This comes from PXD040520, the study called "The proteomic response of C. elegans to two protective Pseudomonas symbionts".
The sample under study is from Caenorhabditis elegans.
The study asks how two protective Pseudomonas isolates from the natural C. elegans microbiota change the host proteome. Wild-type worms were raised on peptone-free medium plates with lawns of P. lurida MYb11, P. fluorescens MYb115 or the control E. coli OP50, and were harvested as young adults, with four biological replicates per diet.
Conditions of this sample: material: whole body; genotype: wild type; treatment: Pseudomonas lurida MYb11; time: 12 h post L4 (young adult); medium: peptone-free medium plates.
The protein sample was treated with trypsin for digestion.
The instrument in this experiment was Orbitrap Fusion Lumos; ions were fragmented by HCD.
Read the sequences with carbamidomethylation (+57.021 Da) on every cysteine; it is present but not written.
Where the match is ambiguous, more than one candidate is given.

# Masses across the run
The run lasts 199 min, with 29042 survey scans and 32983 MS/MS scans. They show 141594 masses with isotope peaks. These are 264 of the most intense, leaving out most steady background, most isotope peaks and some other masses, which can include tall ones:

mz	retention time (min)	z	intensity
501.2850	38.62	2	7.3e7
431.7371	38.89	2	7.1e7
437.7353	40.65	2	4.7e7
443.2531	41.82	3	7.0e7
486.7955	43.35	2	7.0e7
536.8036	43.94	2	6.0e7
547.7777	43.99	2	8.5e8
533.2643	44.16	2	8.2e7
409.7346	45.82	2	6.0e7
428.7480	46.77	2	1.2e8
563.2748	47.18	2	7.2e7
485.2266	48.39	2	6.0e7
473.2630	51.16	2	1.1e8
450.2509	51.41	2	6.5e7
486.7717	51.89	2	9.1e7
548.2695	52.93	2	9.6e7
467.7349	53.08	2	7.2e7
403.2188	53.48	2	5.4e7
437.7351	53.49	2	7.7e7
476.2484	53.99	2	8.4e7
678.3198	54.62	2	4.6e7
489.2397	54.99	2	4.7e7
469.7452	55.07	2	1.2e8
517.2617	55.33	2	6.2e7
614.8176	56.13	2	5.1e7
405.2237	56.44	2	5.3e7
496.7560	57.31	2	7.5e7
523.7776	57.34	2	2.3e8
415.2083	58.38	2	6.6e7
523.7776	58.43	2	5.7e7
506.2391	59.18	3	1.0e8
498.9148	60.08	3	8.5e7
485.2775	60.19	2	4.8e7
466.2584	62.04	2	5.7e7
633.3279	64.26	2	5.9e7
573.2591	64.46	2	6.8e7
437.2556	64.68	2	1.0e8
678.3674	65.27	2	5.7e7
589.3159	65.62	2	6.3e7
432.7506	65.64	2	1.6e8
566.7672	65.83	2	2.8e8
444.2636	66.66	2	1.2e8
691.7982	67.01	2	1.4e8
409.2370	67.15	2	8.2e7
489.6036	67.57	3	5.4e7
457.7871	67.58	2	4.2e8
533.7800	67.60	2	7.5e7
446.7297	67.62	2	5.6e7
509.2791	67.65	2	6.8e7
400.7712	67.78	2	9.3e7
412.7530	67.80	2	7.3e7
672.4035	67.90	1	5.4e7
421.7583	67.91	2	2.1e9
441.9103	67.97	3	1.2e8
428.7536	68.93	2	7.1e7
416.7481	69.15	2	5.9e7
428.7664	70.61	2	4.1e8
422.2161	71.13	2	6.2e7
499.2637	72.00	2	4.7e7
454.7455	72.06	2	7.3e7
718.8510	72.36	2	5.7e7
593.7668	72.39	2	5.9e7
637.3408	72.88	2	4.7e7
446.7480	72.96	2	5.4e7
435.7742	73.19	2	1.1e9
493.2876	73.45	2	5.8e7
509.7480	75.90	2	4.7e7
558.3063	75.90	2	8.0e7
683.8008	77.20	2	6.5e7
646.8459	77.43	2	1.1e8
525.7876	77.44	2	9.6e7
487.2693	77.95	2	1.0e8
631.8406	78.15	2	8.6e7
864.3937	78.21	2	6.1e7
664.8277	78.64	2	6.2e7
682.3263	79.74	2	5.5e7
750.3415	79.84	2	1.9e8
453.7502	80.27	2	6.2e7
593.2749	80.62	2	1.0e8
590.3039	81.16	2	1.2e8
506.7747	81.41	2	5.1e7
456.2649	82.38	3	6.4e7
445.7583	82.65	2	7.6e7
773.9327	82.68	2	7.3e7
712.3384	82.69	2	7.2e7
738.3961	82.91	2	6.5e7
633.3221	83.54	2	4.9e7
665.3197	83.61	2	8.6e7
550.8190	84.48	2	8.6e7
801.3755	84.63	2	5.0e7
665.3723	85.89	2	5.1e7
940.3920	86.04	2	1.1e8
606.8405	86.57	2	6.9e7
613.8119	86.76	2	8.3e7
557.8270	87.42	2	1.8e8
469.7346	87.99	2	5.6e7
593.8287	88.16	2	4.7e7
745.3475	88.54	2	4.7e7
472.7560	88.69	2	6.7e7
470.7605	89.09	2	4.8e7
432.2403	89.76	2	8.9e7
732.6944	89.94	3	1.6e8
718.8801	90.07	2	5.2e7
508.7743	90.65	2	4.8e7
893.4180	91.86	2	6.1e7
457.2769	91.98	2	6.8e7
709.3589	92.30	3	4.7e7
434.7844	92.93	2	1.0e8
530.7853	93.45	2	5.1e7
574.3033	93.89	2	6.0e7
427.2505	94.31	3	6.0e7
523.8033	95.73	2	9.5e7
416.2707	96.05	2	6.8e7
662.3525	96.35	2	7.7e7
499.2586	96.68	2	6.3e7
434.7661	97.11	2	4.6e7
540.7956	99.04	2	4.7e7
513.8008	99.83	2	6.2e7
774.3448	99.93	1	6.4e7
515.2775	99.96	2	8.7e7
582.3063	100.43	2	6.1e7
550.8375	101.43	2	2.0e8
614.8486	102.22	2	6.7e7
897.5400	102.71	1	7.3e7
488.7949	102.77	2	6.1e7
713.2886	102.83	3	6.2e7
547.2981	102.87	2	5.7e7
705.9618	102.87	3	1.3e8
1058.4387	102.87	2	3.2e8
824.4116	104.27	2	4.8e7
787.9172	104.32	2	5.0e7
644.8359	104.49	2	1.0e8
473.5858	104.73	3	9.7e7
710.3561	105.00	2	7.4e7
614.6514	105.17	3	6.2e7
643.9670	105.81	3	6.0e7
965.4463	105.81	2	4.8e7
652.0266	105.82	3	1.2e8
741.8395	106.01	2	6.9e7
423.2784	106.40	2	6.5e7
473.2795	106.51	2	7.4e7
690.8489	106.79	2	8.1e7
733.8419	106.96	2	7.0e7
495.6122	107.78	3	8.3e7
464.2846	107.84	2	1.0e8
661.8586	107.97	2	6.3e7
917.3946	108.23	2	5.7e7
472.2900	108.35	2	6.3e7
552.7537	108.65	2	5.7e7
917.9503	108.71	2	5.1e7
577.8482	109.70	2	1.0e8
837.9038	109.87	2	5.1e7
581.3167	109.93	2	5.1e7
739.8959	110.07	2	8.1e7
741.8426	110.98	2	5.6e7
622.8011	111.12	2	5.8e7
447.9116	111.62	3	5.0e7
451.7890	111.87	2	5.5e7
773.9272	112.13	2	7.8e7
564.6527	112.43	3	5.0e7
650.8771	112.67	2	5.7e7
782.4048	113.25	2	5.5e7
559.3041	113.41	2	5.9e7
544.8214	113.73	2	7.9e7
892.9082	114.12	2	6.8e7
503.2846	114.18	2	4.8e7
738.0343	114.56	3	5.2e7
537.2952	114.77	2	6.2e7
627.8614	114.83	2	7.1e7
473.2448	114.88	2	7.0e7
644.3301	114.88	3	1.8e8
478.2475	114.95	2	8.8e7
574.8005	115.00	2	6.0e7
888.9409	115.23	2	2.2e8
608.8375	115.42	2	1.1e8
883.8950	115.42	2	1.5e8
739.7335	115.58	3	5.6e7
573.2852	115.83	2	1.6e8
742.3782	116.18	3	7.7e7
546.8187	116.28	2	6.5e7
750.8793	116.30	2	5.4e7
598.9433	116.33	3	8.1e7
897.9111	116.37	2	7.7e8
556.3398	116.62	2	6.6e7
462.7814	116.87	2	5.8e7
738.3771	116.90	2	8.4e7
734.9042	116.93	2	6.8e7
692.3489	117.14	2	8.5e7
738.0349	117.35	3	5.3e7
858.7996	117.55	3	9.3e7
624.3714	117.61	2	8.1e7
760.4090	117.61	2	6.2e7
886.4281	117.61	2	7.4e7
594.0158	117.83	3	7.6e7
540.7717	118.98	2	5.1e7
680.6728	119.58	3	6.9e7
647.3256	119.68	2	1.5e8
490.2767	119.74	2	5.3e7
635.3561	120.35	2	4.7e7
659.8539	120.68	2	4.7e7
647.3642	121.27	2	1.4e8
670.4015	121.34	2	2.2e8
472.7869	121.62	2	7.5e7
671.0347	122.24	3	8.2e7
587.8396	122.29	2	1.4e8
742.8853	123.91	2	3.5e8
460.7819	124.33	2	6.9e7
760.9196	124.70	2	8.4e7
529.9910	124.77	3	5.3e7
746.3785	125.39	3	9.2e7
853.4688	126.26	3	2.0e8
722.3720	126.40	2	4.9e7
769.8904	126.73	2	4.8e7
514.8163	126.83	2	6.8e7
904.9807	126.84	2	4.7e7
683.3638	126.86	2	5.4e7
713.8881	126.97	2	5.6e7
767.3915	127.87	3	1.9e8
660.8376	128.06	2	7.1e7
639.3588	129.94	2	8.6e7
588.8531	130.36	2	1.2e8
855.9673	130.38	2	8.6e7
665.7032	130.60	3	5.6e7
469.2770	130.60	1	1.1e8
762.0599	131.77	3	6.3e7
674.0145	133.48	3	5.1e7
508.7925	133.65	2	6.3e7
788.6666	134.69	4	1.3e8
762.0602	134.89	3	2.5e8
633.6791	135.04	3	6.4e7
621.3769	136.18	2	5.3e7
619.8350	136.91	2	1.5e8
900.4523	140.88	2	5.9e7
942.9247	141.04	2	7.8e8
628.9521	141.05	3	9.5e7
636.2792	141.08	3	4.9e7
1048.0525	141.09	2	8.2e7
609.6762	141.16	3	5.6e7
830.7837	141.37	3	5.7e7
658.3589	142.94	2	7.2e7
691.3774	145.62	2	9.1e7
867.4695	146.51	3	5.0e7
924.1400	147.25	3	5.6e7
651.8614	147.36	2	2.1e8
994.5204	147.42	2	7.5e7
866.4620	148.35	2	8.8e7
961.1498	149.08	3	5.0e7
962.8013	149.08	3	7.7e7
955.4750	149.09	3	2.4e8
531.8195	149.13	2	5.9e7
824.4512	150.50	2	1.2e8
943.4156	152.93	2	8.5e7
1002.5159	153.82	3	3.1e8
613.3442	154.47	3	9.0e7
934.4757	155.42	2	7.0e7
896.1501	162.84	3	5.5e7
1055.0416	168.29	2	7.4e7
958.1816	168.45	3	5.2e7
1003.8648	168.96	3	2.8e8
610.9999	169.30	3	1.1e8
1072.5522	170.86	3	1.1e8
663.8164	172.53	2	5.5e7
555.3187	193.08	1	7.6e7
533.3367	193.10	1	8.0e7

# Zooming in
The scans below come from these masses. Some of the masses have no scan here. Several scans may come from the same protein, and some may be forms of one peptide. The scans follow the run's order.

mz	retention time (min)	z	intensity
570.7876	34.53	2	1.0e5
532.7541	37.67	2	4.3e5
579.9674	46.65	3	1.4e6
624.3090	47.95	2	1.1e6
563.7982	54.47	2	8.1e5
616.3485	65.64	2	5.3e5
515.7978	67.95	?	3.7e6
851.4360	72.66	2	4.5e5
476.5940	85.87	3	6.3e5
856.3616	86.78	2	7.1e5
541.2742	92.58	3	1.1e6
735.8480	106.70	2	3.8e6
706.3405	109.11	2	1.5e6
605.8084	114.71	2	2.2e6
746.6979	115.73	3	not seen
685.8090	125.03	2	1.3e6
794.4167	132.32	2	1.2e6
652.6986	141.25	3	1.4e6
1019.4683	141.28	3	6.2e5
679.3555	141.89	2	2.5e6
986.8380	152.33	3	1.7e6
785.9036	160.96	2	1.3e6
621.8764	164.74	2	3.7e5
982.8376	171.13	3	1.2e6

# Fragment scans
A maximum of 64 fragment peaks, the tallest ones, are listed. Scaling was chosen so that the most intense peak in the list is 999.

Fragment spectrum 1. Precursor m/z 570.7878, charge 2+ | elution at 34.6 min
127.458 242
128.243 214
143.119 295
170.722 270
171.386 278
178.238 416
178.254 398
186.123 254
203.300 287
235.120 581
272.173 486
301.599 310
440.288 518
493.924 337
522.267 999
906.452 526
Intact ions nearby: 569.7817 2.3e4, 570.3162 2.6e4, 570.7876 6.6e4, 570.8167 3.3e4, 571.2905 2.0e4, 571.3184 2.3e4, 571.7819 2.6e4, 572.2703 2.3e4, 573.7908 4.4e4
Best hit: PHDSTYPPVK (very likely)
From: 4-coumarate--CoA ligase (acs-14, Q19339)
Ion assignments:
235.120  b2
440.288  y4
522.267  y9++
906.452  y8

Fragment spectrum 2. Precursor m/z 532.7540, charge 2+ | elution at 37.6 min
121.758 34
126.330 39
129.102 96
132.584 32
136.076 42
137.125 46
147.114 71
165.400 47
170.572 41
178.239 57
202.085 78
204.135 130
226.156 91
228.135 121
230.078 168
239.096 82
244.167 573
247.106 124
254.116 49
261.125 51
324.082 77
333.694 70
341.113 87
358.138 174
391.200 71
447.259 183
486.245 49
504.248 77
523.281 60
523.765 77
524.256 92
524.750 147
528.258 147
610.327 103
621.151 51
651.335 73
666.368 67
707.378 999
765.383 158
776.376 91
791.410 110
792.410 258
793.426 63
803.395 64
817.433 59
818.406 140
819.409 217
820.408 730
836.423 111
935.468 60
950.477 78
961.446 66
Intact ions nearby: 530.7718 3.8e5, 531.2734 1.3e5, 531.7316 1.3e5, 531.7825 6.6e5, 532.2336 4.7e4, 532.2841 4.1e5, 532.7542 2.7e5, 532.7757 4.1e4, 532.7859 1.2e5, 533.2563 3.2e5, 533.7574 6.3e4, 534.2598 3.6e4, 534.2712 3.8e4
Best hit: NDQPYGSVGK (near certain)
From: 4-coumarate--CoA ligase (acs-14, Q19339)
Ion assignments:
129.102  y1-H2O
136.076  imm(Y)
147.114  y1
202.085  a2
204.135  y2
230.078  b2
341.113  b3-NH3
358.138  b3
447.259  y5
504.248  int PYGSV
610.327  y6
707.378  y7
817.433  y8-H2O
818.406  y8-NH3

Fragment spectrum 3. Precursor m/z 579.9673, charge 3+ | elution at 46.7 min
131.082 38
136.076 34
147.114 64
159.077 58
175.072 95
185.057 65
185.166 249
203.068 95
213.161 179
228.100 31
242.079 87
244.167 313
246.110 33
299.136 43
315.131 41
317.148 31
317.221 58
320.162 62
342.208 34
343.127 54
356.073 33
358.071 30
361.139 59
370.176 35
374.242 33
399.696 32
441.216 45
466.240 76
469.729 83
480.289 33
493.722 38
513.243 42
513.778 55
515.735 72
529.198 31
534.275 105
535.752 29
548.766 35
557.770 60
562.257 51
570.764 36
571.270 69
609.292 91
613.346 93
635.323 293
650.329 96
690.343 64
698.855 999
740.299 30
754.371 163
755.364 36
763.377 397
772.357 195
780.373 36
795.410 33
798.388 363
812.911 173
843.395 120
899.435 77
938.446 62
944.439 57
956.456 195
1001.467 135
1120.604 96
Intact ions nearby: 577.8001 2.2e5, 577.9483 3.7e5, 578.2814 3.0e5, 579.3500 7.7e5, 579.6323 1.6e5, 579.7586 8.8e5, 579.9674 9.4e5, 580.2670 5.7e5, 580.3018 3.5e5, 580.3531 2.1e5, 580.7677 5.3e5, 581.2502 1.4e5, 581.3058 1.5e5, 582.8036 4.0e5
Best hit: IVEPGTDREQPVNQR (very likely)
From: 4-coumarate--CoA ligase (acs-14, Q19339)
Ion assignments:
185.166  a2
213.161  b2
342.208  b3
466.240  y12+++
513.778  y8++
613.346  y5
650.329  y11++
690.343  y12-NH3++
698.855  y12++
754.371  y13-H2O++
763.377  y13++
812.911  y14++
Probable second peptide in the scan: ASGTAYSYDPK, 2+, precursor 580.27. Ions: y1 147.114, b2 159.077, y2 244.167, b4 317.148, y5 609.292, y6 772.357, y7 843.395, y8 944.439, y9 1001.467

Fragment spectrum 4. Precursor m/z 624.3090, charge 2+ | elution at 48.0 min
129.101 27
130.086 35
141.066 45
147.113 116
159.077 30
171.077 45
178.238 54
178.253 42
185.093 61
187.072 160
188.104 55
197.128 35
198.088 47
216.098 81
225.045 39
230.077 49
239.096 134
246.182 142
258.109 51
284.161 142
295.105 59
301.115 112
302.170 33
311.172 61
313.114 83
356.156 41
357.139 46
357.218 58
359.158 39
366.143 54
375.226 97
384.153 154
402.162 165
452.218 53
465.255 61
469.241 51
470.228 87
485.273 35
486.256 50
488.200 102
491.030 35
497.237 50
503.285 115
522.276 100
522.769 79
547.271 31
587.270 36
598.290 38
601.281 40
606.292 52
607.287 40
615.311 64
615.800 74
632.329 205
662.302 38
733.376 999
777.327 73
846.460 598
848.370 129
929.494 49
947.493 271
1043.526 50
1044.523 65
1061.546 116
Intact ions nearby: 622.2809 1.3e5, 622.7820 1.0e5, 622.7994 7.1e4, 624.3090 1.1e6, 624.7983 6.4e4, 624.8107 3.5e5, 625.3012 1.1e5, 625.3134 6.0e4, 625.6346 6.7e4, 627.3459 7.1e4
Best hit: ADNTLTEQEVK (near certain)
From: 4-coumarate--CoA ligase (acs-14, Q19339)
Ion assignments:
129.101  y1-H2O
130.086  y1-NH3
147.113  y1
159.077  a2
187.072  b2
188.104  int NT-CO
198.088  int NT-H2O
216.098  int NT
230.077  int DN
246.182  y2
258.109  int EQ
301.115  b3
357.218  y3-H2O
359.158  int TEQ
375.226  y3
384.153  b4-H2O
402.162  b4
465.255  y8-H2O++
485.273  y4-H2O
486.256  y4-NH3
488.200  int TEQE
497.237  b5-H2O
503.285  y4
522.276  y9-H2O++
522.769  y9-NH3++
598.290  b6-H2O
615.311  p-H2O++
615.800  p-NH3++
632.329  y5
733.376  y6
846.460  y7
929.494  y8-H2O
1044.523  y9-NH3
1061.546  y9

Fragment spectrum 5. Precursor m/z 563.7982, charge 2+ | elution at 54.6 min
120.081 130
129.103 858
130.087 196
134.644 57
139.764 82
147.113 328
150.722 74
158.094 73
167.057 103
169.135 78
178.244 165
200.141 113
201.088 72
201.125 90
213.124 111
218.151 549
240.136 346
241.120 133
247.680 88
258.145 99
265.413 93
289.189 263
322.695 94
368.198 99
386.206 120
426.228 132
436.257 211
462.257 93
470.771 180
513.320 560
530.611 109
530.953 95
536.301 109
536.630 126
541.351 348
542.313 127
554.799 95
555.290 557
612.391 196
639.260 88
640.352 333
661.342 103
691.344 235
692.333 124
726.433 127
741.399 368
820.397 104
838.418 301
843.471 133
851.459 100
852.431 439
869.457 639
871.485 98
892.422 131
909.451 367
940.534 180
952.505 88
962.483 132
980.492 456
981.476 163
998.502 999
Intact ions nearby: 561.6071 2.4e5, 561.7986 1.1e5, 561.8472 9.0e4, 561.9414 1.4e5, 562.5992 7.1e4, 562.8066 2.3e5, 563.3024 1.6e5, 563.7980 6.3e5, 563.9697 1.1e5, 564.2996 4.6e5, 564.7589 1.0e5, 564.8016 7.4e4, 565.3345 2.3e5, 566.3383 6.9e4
Best hit: KEQTGFFAAK (near certain)
From: Profilin-2 (pfn-2, Q20025)
Ion assignments:
120.081  imm(F)
129.103  y1-H2O
130.087  y1-NH3
147.113  y1
200.141  y2-H2O
201.125  y2-NH3
218.151  y2
240.136  b2-H2O
241.120  b2-NH3
258.145  b2
289.189  y3
368.198  b3-H2O
386.206  b3
426.228  y8-H2O++
436.257  y4
554.799  p-H2O++
555.290  p-NH3++
640.352  y6
691.344  b6
741.399  y7
820.397  b7-H2O
838.418  b7
852.431  y8-NH3
869.457  y8
892.422  b8-NH3
909.451  b8
962.483  b9-H2O
980.492  b9
981.476  y9-NH3
998.502  y9

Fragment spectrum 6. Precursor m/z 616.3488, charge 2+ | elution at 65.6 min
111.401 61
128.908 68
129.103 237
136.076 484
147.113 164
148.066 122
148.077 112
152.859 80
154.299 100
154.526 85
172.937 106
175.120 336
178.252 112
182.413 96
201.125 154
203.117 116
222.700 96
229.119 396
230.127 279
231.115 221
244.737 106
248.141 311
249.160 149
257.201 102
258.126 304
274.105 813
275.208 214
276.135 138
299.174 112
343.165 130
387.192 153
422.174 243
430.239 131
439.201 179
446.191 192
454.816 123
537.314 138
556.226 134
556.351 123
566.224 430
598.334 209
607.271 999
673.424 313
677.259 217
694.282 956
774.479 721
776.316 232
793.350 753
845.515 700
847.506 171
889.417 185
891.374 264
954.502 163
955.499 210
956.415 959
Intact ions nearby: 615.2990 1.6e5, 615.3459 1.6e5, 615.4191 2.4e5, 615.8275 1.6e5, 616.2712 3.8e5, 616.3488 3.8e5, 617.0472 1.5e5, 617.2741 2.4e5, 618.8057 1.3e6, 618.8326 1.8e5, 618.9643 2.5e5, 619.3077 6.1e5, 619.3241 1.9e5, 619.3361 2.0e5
Best hit: TGDLATGDIIKK (near certain)
From: Glutamate-rich WD repeat-containing protein 1 (grwd-1, Q9N393)
Ion assignments:
129.103  y1-H2O
147.113  y1
274.105  b3
275.208  y2
387.192  b4
537.314  y10++
673.424  y6
774.479  y7
845.515  y8

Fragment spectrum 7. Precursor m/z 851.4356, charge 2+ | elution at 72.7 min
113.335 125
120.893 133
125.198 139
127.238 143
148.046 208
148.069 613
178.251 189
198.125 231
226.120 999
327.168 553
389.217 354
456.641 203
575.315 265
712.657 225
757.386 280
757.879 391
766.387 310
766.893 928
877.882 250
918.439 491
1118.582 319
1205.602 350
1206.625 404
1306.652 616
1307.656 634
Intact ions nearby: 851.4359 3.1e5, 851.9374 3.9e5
Best hit: VAPQTSSIDVESVNQK (very likely)
From: FHA domain-containing protein (edc-4, A0A8S4QCB9)
Ion assignments:
327.168  int PQT
389.217  y3
575.315  y5
757.386  y14-H2O++
757.879  y14-NH3++
766.387  y14++
918.439  y8
1118.582  y10
1205.602  y11
1306.652  y12
1307.656  y12 isotope

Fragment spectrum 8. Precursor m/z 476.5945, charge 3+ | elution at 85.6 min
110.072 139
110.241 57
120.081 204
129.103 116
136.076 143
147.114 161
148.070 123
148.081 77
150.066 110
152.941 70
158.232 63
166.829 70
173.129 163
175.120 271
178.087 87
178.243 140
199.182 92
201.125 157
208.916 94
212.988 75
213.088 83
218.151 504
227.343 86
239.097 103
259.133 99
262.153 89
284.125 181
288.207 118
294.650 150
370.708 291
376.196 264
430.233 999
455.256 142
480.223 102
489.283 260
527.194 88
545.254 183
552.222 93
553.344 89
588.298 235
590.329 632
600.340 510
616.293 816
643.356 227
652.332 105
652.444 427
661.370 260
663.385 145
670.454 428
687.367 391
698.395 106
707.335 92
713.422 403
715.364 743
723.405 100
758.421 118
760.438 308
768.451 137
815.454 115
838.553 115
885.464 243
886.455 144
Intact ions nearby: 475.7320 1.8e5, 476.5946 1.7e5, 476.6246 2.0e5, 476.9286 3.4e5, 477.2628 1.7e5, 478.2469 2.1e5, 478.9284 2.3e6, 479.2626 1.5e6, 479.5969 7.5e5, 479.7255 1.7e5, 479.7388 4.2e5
Best hit: IRDCAVIGIPDAK (near certain)
From: 4-coumarate--CoA ligase (acs-14, Q19339)
Ion assignments:
129.103  y1-H2O
147.114  y1
201.125  y2-NH3
218.151  y2
284.125  int PDA
430.233  y4
545.254  b4
588.298  a5
600.340  y6
616.293  b5
687.367  a6
713.422  y7
715.364  b6
885.464  b8

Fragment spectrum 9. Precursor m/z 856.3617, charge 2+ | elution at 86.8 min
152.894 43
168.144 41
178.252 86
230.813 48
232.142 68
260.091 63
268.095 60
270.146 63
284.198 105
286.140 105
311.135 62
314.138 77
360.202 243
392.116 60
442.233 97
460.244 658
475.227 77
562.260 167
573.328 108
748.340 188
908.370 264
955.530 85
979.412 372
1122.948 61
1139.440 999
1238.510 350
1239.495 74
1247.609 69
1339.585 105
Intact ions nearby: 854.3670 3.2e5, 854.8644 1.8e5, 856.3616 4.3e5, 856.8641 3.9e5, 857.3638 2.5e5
Best hit: LGDSTVCACWSDQGR (near certain)
From: Glutamate-rich WD repeat-containing protein 1 (grwd-1, Q9N393)
Ion assignments:
232.142  y2
260.091  int GDS
286.140  b3
360.202  y3
475.227  y4
562.260  y5
748.340  y6
908.370  y7
979.412  y8
1139.440  y9
1238.510  y10

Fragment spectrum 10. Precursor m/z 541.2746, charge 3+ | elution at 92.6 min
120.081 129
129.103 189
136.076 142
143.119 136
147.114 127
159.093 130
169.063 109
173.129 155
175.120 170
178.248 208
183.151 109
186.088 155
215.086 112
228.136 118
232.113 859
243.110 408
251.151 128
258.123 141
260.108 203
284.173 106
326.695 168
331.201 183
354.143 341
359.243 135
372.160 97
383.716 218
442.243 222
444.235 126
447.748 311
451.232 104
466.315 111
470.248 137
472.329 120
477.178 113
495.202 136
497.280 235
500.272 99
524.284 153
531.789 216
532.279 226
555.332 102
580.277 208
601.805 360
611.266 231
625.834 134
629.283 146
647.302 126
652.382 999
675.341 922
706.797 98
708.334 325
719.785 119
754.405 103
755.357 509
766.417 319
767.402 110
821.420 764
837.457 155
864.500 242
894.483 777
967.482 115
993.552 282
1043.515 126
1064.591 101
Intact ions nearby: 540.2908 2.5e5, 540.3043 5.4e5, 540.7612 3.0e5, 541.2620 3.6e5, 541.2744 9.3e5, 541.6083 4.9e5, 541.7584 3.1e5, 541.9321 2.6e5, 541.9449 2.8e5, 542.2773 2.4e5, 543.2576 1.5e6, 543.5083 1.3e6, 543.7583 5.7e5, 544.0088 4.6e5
Best hit: EGGQWAVGANPLTGHK (near certain)
From: Glutamate-rich WD repeat-containing protein 1 (grwd-1, Q9N393)
Ion assignments:
129.103  y1-H2O
147.114  y1
159.093  imm(W)
169.063  b2-H2O
228.136  int AVG
243.110  int GGQ
284.173  y2
326.695  y6++
354.143  b4-H2O
383.716  y7++
442.243  y4
447.748  y9++
497.280  y10++
524.284  y11-NH3++
555.332  y5
611.266  b6-H2O
625.834  y12++
652.382  y6
766.417  y7
837.457  y8
894.483  y9
993.552  y10
1064.591  y11

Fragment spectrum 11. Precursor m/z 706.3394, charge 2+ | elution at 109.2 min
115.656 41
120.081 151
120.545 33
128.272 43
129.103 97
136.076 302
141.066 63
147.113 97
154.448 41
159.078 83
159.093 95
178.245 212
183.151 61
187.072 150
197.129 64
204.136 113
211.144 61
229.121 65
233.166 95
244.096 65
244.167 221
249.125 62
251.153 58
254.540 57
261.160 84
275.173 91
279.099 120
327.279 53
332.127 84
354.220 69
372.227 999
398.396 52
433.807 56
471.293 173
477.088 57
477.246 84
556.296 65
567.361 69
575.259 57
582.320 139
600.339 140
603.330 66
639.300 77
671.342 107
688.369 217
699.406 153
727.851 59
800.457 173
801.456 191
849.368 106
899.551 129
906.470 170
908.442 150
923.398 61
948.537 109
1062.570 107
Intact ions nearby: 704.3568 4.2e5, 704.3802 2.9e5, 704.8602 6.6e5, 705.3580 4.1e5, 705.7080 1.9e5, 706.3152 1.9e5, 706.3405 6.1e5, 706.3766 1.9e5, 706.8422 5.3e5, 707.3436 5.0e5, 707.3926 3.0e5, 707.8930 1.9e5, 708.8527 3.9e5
Best hit: unassigned

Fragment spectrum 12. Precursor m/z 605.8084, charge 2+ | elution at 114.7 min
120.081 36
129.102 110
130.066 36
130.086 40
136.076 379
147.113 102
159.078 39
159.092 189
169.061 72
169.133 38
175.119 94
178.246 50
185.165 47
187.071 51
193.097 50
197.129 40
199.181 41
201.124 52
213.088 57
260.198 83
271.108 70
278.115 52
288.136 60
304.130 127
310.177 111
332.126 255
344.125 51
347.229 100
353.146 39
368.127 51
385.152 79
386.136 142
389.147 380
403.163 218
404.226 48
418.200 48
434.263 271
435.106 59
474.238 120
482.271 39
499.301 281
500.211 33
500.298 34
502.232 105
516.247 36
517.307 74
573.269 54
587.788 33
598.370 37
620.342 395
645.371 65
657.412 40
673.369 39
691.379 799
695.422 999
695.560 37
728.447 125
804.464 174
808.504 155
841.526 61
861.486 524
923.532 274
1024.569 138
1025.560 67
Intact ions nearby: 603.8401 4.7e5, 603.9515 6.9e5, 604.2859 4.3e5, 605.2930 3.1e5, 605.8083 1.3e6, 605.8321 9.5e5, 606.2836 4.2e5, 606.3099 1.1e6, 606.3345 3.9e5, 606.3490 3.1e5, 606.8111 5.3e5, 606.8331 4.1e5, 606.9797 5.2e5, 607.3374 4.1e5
Best hit: EGYGLAWSSLK (near certain)
From: Glutamate-rich WD repeat-containing protein 1 (grwd-1, Q9N393)
Ion assignments:
129.102  y1-H2O
130.086  y1-NH3
136.076  imm(Y)
147.113  y1
159.078  a2
159.092  imm(W)
169.061  b2-H2O
187.071  b2
201.124  int SL
260.198  y2
278.115  int GYG
332.126  b3-H2O
347.229  y3
389.147  b4-H2O
434.263  y4
474.238  int WSSL
502.232  b5-H2O
573.269  b6-H2O
620.342  y5
673.369  y6-H2O
691.379  y6
804.464  y7
861.486  y8
Probable second peptide in the scan: WTDLPVPINR, 2+, precursor 605.83. Ions: y1 175.119, b2 288.136, b3 403.163, y4 499.301, b4 516.247, y5 598.370, y6 695.422, y7 808.504, y8 923.532

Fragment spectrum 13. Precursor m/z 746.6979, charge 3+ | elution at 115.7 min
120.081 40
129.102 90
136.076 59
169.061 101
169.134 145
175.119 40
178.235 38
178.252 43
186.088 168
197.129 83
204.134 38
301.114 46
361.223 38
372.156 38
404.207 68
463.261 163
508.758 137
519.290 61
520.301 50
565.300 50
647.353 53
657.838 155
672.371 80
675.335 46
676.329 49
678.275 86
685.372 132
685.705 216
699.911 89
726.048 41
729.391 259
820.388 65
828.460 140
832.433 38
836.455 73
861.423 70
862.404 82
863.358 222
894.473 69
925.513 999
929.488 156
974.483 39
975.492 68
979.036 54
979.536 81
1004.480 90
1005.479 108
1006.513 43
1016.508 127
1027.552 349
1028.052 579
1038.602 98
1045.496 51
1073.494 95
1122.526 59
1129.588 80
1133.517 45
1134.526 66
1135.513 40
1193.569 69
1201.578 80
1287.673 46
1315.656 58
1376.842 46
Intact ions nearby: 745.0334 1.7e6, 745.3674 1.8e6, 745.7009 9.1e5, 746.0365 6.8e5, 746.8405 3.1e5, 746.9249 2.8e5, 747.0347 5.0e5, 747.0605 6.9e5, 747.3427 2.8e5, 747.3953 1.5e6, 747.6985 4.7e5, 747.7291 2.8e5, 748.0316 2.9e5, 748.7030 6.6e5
Best hit: TNQAIVIAMYEGDNAQSASVR (very likely)
From: Profilin-2 (pfn-2, Q20025)
Ion assignments:
136.076  imm(Y)
175.119  y1
361.223  y3
519.290  y5
647.353  y6
832.433  y8
1004.480  y10
1005.479  y10 isotope
1133.517  y11

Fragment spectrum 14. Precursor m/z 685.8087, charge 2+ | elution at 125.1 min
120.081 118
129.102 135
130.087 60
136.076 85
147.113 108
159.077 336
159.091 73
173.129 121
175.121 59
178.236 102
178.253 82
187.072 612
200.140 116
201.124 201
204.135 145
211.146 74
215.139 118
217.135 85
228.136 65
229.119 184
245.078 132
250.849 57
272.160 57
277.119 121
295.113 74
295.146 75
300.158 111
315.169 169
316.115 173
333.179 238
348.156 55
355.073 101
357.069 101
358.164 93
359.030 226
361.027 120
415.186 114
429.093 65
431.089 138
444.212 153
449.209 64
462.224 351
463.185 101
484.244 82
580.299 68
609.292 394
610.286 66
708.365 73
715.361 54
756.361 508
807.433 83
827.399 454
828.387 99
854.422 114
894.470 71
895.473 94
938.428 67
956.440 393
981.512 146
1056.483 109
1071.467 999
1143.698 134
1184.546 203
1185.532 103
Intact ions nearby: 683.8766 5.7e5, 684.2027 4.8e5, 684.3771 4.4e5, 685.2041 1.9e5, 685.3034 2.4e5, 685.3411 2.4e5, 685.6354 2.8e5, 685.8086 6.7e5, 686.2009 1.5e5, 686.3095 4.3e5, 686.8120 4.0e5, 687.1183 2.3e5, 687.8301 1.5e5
Best hit: GEELDFDPSAYK (very likely)
From: Glutamate-rich WD repeat-containing protein 1 (grwd-1, Q9N393)
Ion assignments:
120.081  imm(F)
129.102  y1-H2O
130.087  y1-NH3
136.076  imm(Y)
147.113  y1
159.077  a2
187.072  b2
316.115  b3
358.164  int ELD
827.399  y7
1184.546  y10

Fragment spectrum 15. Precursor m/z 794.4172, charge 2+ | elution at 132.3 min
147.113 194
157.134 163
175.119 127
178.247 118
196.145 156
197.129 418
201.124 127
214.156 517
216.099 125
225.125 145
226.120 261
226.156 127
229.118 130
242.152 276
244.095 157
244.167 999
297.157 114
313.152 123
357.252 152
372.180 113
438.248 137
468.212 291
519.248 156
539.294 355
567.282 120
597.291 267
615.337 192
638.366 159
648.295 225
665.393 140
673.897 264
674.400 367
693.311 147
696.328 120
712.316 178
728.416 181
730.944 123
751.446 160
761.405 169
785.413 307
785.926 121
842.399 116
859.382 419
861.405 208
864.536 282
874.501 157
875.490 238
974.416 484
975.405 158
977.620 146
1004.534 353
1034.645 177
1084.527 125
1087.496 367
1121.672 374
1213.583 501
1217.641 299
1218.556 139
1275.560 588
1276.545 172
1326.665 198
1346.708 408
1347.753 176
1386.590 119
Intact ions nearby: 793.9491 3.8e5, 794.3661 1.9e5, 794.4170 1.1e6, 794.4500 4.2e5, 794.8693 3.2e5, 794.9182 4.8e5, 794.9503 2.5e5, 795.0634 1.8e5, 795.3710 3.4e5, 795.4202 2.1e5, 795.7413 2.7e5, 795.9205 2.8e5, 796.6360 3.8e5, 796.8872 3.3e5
Best hit: QLEGGVEFIEEIPK (near certain)
From: 4-coumarate--CoA ligase (acs-14, Q19339)
Ion assignments:
147.113  y1
214.156  a2
225.125  b2-NH3
226.156  y2-H2O
242.152  b2
244.095  int EGG
244.167  y2
357.252  y3
372.180  int IEE
438.248  y7++
468.212  b5-NH3
519.248  int EFIE
567.282  b6-NH3
615.337  y5
696.328  b7-NH3
728.416  y6
785.413  p-H2O++
842.399  b8-H2O
875.490  y7
1004.534  y8
1084.527  b10-H2O
1213.583  b11-H2O
1217.641  y11
1326.665  b12-H2O

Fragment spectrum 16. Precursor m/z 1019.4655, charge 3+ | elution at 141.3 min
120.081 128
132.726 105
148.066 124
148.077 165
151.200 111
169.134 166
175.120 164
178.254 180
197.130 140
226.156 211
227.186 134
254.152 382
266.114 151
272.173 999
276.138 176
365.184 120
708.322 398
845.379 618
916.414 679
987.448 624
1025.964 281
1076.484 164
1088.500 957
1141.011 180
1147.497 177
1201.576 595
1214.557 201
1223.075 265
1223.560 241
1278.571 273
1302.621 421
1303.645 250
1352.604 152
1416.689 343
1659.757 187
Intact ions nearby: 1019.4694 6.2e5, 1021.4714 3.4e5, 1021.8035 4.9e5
Best hit: TEGPVQFFTFNEENNTLTAAHCFEPR (very likely)
From: FHA domain-containing protein (edc-4, A0A8S4QCB9)
Ion assignments:
120.081  imm(F)
169.134  int PV-CO
175.120  y1
197.130  int PV
254.152  int GPV
272.173  y2
276.138  int QF
708.322  y5
845.379  y6
916.414  y7
987.448  y8
1088.500  y9
1141.011  y19-NH3++
1201.576  y10
1214.557  y20-NH3++
1223.075  y20++
1278.571  y21-NH3++
1302.621  y11
1416.689  y12
1659.757  y14

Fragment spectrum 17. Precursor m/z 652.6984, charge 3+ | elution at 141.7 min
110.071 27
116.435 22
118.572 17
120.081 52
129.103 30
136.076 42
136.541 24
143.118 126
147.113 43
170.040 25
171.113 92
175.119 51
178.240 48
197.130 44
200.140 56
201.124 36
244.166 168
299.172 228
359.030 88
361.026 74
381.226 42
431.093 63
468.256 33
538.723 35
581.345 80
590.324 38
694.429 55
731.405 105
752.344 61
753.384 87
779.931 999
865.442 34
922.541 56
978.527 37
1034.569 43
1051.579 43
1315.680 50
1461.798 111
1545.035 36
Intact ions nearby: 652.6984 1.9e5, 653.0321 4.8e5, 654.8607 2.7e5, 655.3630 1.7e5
Best hit: GLQVPPAELEDLLLSHPK (near certain)
From: 4-coumarate--CoA ligase (acs-14, Q19339)
Ion assignments:
110.071  imm(H)
129.103  y1-H2O
143.118  a2
147.113  y1
171.113  b2
197.130  int VP
201.124  int LS
244.166  y2
299.172  b3
381.226  y3
468.256  y4
581.345  y5
694.429  y6
731.405  y13++
779.931  y14++
922.541  y8
1034.569  b10
1051.579  y9
1461.798  y13

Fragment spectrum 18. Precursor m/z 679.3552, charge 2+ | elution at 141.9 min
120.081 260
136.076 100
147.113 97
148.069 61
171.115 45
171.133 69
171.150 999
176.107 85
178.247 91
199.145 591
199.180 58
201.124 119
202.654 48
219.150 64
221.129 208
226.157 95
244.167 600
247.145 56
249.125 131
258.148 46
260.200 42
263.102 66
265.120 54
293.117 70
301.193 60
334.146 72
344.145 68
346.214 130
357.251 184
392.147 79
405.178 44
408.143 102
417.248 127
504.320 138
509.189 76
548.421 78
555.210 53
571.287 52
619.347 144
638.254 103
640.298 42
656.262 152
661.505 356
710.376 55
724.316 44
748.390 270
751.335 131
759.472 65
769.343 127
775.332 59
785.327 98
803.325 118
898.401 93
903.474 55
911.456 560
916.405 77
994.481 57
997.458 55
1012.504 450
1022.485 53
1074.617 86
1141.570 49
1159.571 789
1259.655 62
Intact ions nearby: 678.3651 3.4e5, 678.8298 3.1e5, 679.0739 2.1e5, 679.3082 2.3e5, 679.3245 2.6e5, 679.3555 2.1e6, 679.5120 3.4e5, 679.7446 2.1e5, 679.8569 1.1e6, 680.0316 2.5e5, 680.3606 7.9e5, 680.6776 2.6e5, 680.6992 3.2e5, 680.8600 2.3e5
Best hit: VVFTYEDFLPK (near certain)
From: 4-coumarate--CoA ligase (acs-14, Q19339)
Ion assignments:
120.081  imm(F)
136.076  imm(Y)
147.113  y1
171.150  a2
199.145  b2
219.150  int VF-CO
221.129  int FT-CO
226.157  y2-H2O
244.167  y2
247.145  int VF
249.125  int FT
263.102  int DF
265.120  int TY
293.117  int YE
346.214  b3
357.251  y3
392.147  int EDF
408.143  int YED
504.320  y4
509.189  int TYED
555.210  int YEDF
571.287  y9-H2O++
619.347  y5
748.390  y6
911.456  y7
1012.504  y8
1141.570  y9-H2O
1159.571  y9

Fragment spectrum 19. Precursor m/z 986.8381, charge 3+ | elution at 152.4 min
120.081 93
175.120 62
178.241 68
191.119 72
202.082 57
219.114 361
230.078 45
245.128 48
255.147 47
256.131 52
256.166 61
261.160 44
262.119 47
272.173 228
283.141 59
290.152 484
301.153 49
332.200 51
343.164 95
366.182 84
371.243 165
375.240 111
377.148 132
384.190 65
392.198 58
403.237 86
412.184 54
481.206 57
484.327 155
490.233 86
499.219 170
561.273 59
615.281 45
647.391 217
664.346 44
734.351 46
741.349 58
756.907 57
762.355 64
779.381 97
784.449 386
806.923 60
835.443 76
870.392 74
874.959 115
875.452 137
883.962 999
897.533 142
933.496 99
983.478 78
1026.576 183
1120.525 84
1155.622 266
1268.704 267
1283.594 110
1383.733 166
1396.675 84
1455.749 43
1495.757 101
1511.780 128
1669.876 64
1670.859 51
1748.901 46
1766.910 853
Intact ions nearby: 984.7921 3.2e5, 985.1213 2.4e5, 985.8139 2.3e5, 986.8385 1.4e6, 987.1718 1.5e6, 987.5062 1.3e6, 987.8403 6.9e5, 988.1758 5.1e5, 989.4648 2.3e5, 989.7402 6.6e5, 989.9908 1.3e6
Best hit: FAALFNDINSVPGTGADLEEIHYIVPR (near certain)
From: Profilin-2 (pfn-2, Q20025)
Ion assignments:
120.081  imm(F)
175.120  y1
191.119  a2
202.082  int NS
219.114  b2
230.078  int ND
255.147  y2-NH3
256.131  int PGT
256.166  int AAL
261.160  int LF
262.119  int FN
272.173  y2
283.141  int NSV-H2O
290.152  b3
301.153  int NSV
332.200  int ALF
343.164  int NDI
371.243  y3
375.240  a4
377.148  int FND
384.190  int PGTGA
403.237  b4
484.327  y4
490.233  int LFND
499.219  int PGTGAD
647.391  y5
664.346  b6
762.355  b7-NH3
779.381  b7
784.449  y6
806.923  y14++
835.443  y15++
874.959  y16-H2O++
875.452  y16-NH3++
883.962  y16++
897.533  y7
933.496  y17++
1026.576  y8
1155.622  y9
1268.704  y10
1383.733  y11
1511.780  y13
1669.876  y15
1748.901  y16-H2O
1766.910  y16

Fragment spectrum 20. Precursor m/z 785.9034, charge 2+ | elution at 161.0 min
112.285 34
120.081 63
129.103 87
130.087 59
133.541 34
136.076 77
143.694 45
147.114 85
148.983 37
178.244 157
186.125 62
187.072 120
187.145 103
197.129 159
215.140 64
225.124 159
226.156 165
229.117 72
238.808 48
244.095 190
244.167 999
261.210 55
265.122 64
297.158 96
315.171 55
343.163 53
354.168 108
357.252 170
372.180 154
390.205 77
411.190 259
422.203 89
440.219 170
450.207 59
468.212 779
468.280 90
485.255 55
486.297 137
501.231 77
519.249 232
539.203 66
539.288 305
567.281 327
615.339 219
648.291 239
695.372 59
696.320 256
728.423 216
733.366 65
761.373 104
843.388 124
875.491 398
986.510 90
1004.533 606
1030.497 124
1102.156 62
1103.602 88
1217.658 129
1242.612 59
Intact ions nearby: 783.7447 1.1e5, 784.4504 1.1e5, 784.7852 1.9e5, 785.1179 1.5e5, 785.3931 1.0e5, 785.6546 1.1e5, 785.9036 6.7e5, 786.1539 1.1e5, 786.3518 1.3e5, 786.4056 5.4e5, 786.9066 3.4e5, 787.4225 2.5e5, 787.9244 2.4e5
Relative to scan 15, this peptide measures about 17.03 Da lighter. Shared peaks include that scan's y1, y2, y3, y5, y6, y7, y8 and y11. Moved by the same mass: scan 15's b2 to 225.124.
Best hit: [-17.0265]-QLEGGVEFIEEIPK (near certain)
From: 4-coumarate--CoA ligase (acs-14, Q19339)
Ion assignments:
120.081  imm(F)
129.103  y1-H2O
130.087  y1-NH3
147.114  y1
187.072  int EG
197.129  a2
225.124  b2
226.156  y2-H2O
229.117  int VE
244.095  int EGG
244.167  y2
343.163  int EGGV
354.168  b3
357.252  y3
372.180  int IEE
390.205  int EFI
411.190  b4
440.219  a5
468.212  b5
468.280  y4-H2O
486.297  y4
519.249  int EFIE
539.288  a6
567.281  b6
615.339  y5
696.320  b7
728.423  y6
843.388  b8
875.491  y7
1004.533  y8
1103.602  y9
1217.658  y11

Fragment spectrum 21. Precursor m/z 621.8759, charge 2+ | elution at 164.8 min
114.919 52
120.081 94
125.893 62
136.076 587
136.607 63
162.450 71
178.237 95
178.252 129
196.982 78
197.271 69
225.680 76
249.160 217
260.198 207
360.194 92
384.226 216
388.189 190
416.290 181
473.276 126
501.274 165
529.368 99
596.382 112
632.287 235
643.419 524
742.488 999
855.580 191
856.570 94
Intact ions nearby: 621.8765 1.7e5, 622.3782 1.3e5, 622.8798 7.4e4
Best hit: [-17.0265]-QLYIVNLGVLK (near certain)
From: FHA domain-containing protein (edc-4, A0A8S4QCB9)
Ion assignments:
136.076  imm(Y)
260.198  y2
360.194  a3
384.226  int VNLG
388.189  b3
416.290  y4
473.276  a4
501.274  b4
643.419  y6
742.488  y7
855.580  y8

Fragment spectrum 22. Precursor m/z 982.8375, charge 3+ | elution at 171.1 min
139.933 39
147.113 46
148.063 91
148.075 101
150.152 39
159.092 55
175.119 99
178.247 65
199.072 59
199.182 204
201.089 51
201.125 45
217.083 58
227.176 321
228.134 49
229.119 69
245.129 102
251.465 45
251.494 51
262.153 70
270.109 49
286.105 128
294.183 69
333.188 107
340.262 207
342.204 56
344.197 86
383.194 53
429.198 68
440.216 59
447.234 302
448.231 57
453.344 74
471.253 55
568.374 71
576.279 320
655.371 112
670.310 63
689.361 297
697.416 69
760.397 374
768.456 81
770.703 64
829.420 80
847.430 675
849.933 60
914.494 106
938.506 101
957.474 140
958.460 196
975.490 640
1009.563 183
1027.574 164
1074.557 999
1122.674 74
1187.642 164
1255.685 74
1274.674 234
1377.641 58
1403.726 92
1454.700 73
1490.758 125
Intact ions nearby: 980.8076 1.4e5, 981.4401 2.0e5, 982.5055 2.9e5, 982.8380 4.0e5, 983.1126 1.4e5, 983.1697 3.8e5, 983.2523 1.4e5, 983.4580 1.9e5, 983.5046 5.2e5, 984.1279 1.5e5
Best hit: ILLLDEATSALDAESESIVQSALENASR via the M+1 peak (near certain)
From: p-GlycoProtein related (pgp-9, G5EG58)
Ion assignments:
175.119  y1
199.072  int ES-H2O
199.182  a2
201.089  int EA
201.125  int SI
217.083  int ES
227.176  b2
228.134  int VQ
229.119  int LD
245.129  y2-NH3
262.153  y2
333.188  y3
340.262  b3
342.204  int LLD
429.198  int LDEA
447.234  y4
453.344  b4
568.374  b5
576.279  y5
689.361  y6
697.416  b6
760.397  y7
768.456  b7
829.420  y8-H2O
847.430  y8
957.474  y9-H2O
958.460  y9-NH3
975.490  y9
1009.563  b10-H2O
1027.574  b10
1074.557  y10
1187.642  y11
1255.685  b12
1274.674  y12
1403.726  y13
1490.758  y14

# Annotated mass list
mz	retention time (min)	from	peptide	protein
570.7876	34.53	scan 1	PHDSTYPPVK	acs-14
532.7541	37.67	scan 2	NDQPYGSVGK	acs-14
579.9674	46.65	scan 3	IVEPGTDREQPVNQR	acs-14
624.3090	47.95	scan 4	ADNTLTEQEVK	acs-14
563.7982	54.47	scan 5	KEQTGFFAAK	pfn-2
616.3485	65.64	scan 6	TGDLATGDIIKK	grwd-1
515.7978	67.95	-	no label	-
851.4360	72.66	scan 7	VAPQTSSIDVESVNQK	edc-4
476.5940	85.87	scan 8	IRDCAVIGIPDAK	acs-14
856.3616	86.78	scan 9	LGDSTVCACWSDQGR	grwd-1
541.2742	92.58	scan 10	EGGQWAVGANPLTGHK	grwd-1
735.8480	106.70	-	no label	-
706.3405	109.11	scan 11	no label	-
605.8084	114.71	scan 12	EGYGLAWSSLK	grwd-1
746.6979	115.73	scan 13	TNQAIVIAMYEGDNAQSASVR	pfn-2
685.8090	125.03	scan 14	GEELDFDPSAYK	grwd-1
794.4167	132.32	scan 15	QLEGGVEFIEEIPK	acs-14
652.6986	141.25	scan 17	GLQVPPAELEDLLLSHPK	acs-14
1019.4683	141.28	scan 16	TEGPVQFFTFNEENNTLTAAHCFEPR	edc-4
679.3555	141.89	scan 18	VVFTYEDFLPK	acs-14
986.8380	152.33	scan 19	FAALFNDINSVPGTGADLEEIHYIVPR	pfn-2
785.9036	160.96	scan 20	[-17.0265]-QLEGGVEFIEEIPK	acs-14
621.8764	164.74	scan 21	[-17.0265]-QLYIVNLGVLK	edc-4
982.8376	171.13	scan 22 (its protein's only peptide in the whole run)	ILLLDEATSALDAESESIVQSALENASR via the M+1 peak	pgp-9 (rests on one peptide)

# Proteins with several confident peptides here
- Scans 1, 2, 3, 4, 8, 15, 17, 18 and 20: 8 peptides of 4-coumarate--CoA ligase (acs-14, Q19339). These scans cover residues 2-11, 121-131, 358-367, 376-390, 448-478, 490-500 and 512-525 of its 544 residues.
- Scans 5, 13 and 19: 3 peptides of Profilin-2 (pfn-2, Q20025). These scans cover residues 50-76 and 86-116 of its 131 residues.
- Scans 6, 9, 10, 12 and 14: 5 peptides of Glutamate-rich WD repeat-containing protein 1 (grwd-1, Q9N393). These scans cover residues 54-65, 176-190, 230-252 and 260-275 of its 453 residues.
- Scans 7, 16 and 21: 3 peptides of FHA domain-containing protein (edc-4, A0A8S4QCB9). These scans cover residues 196-206, 259-284 and 514-529 of its 845 residues.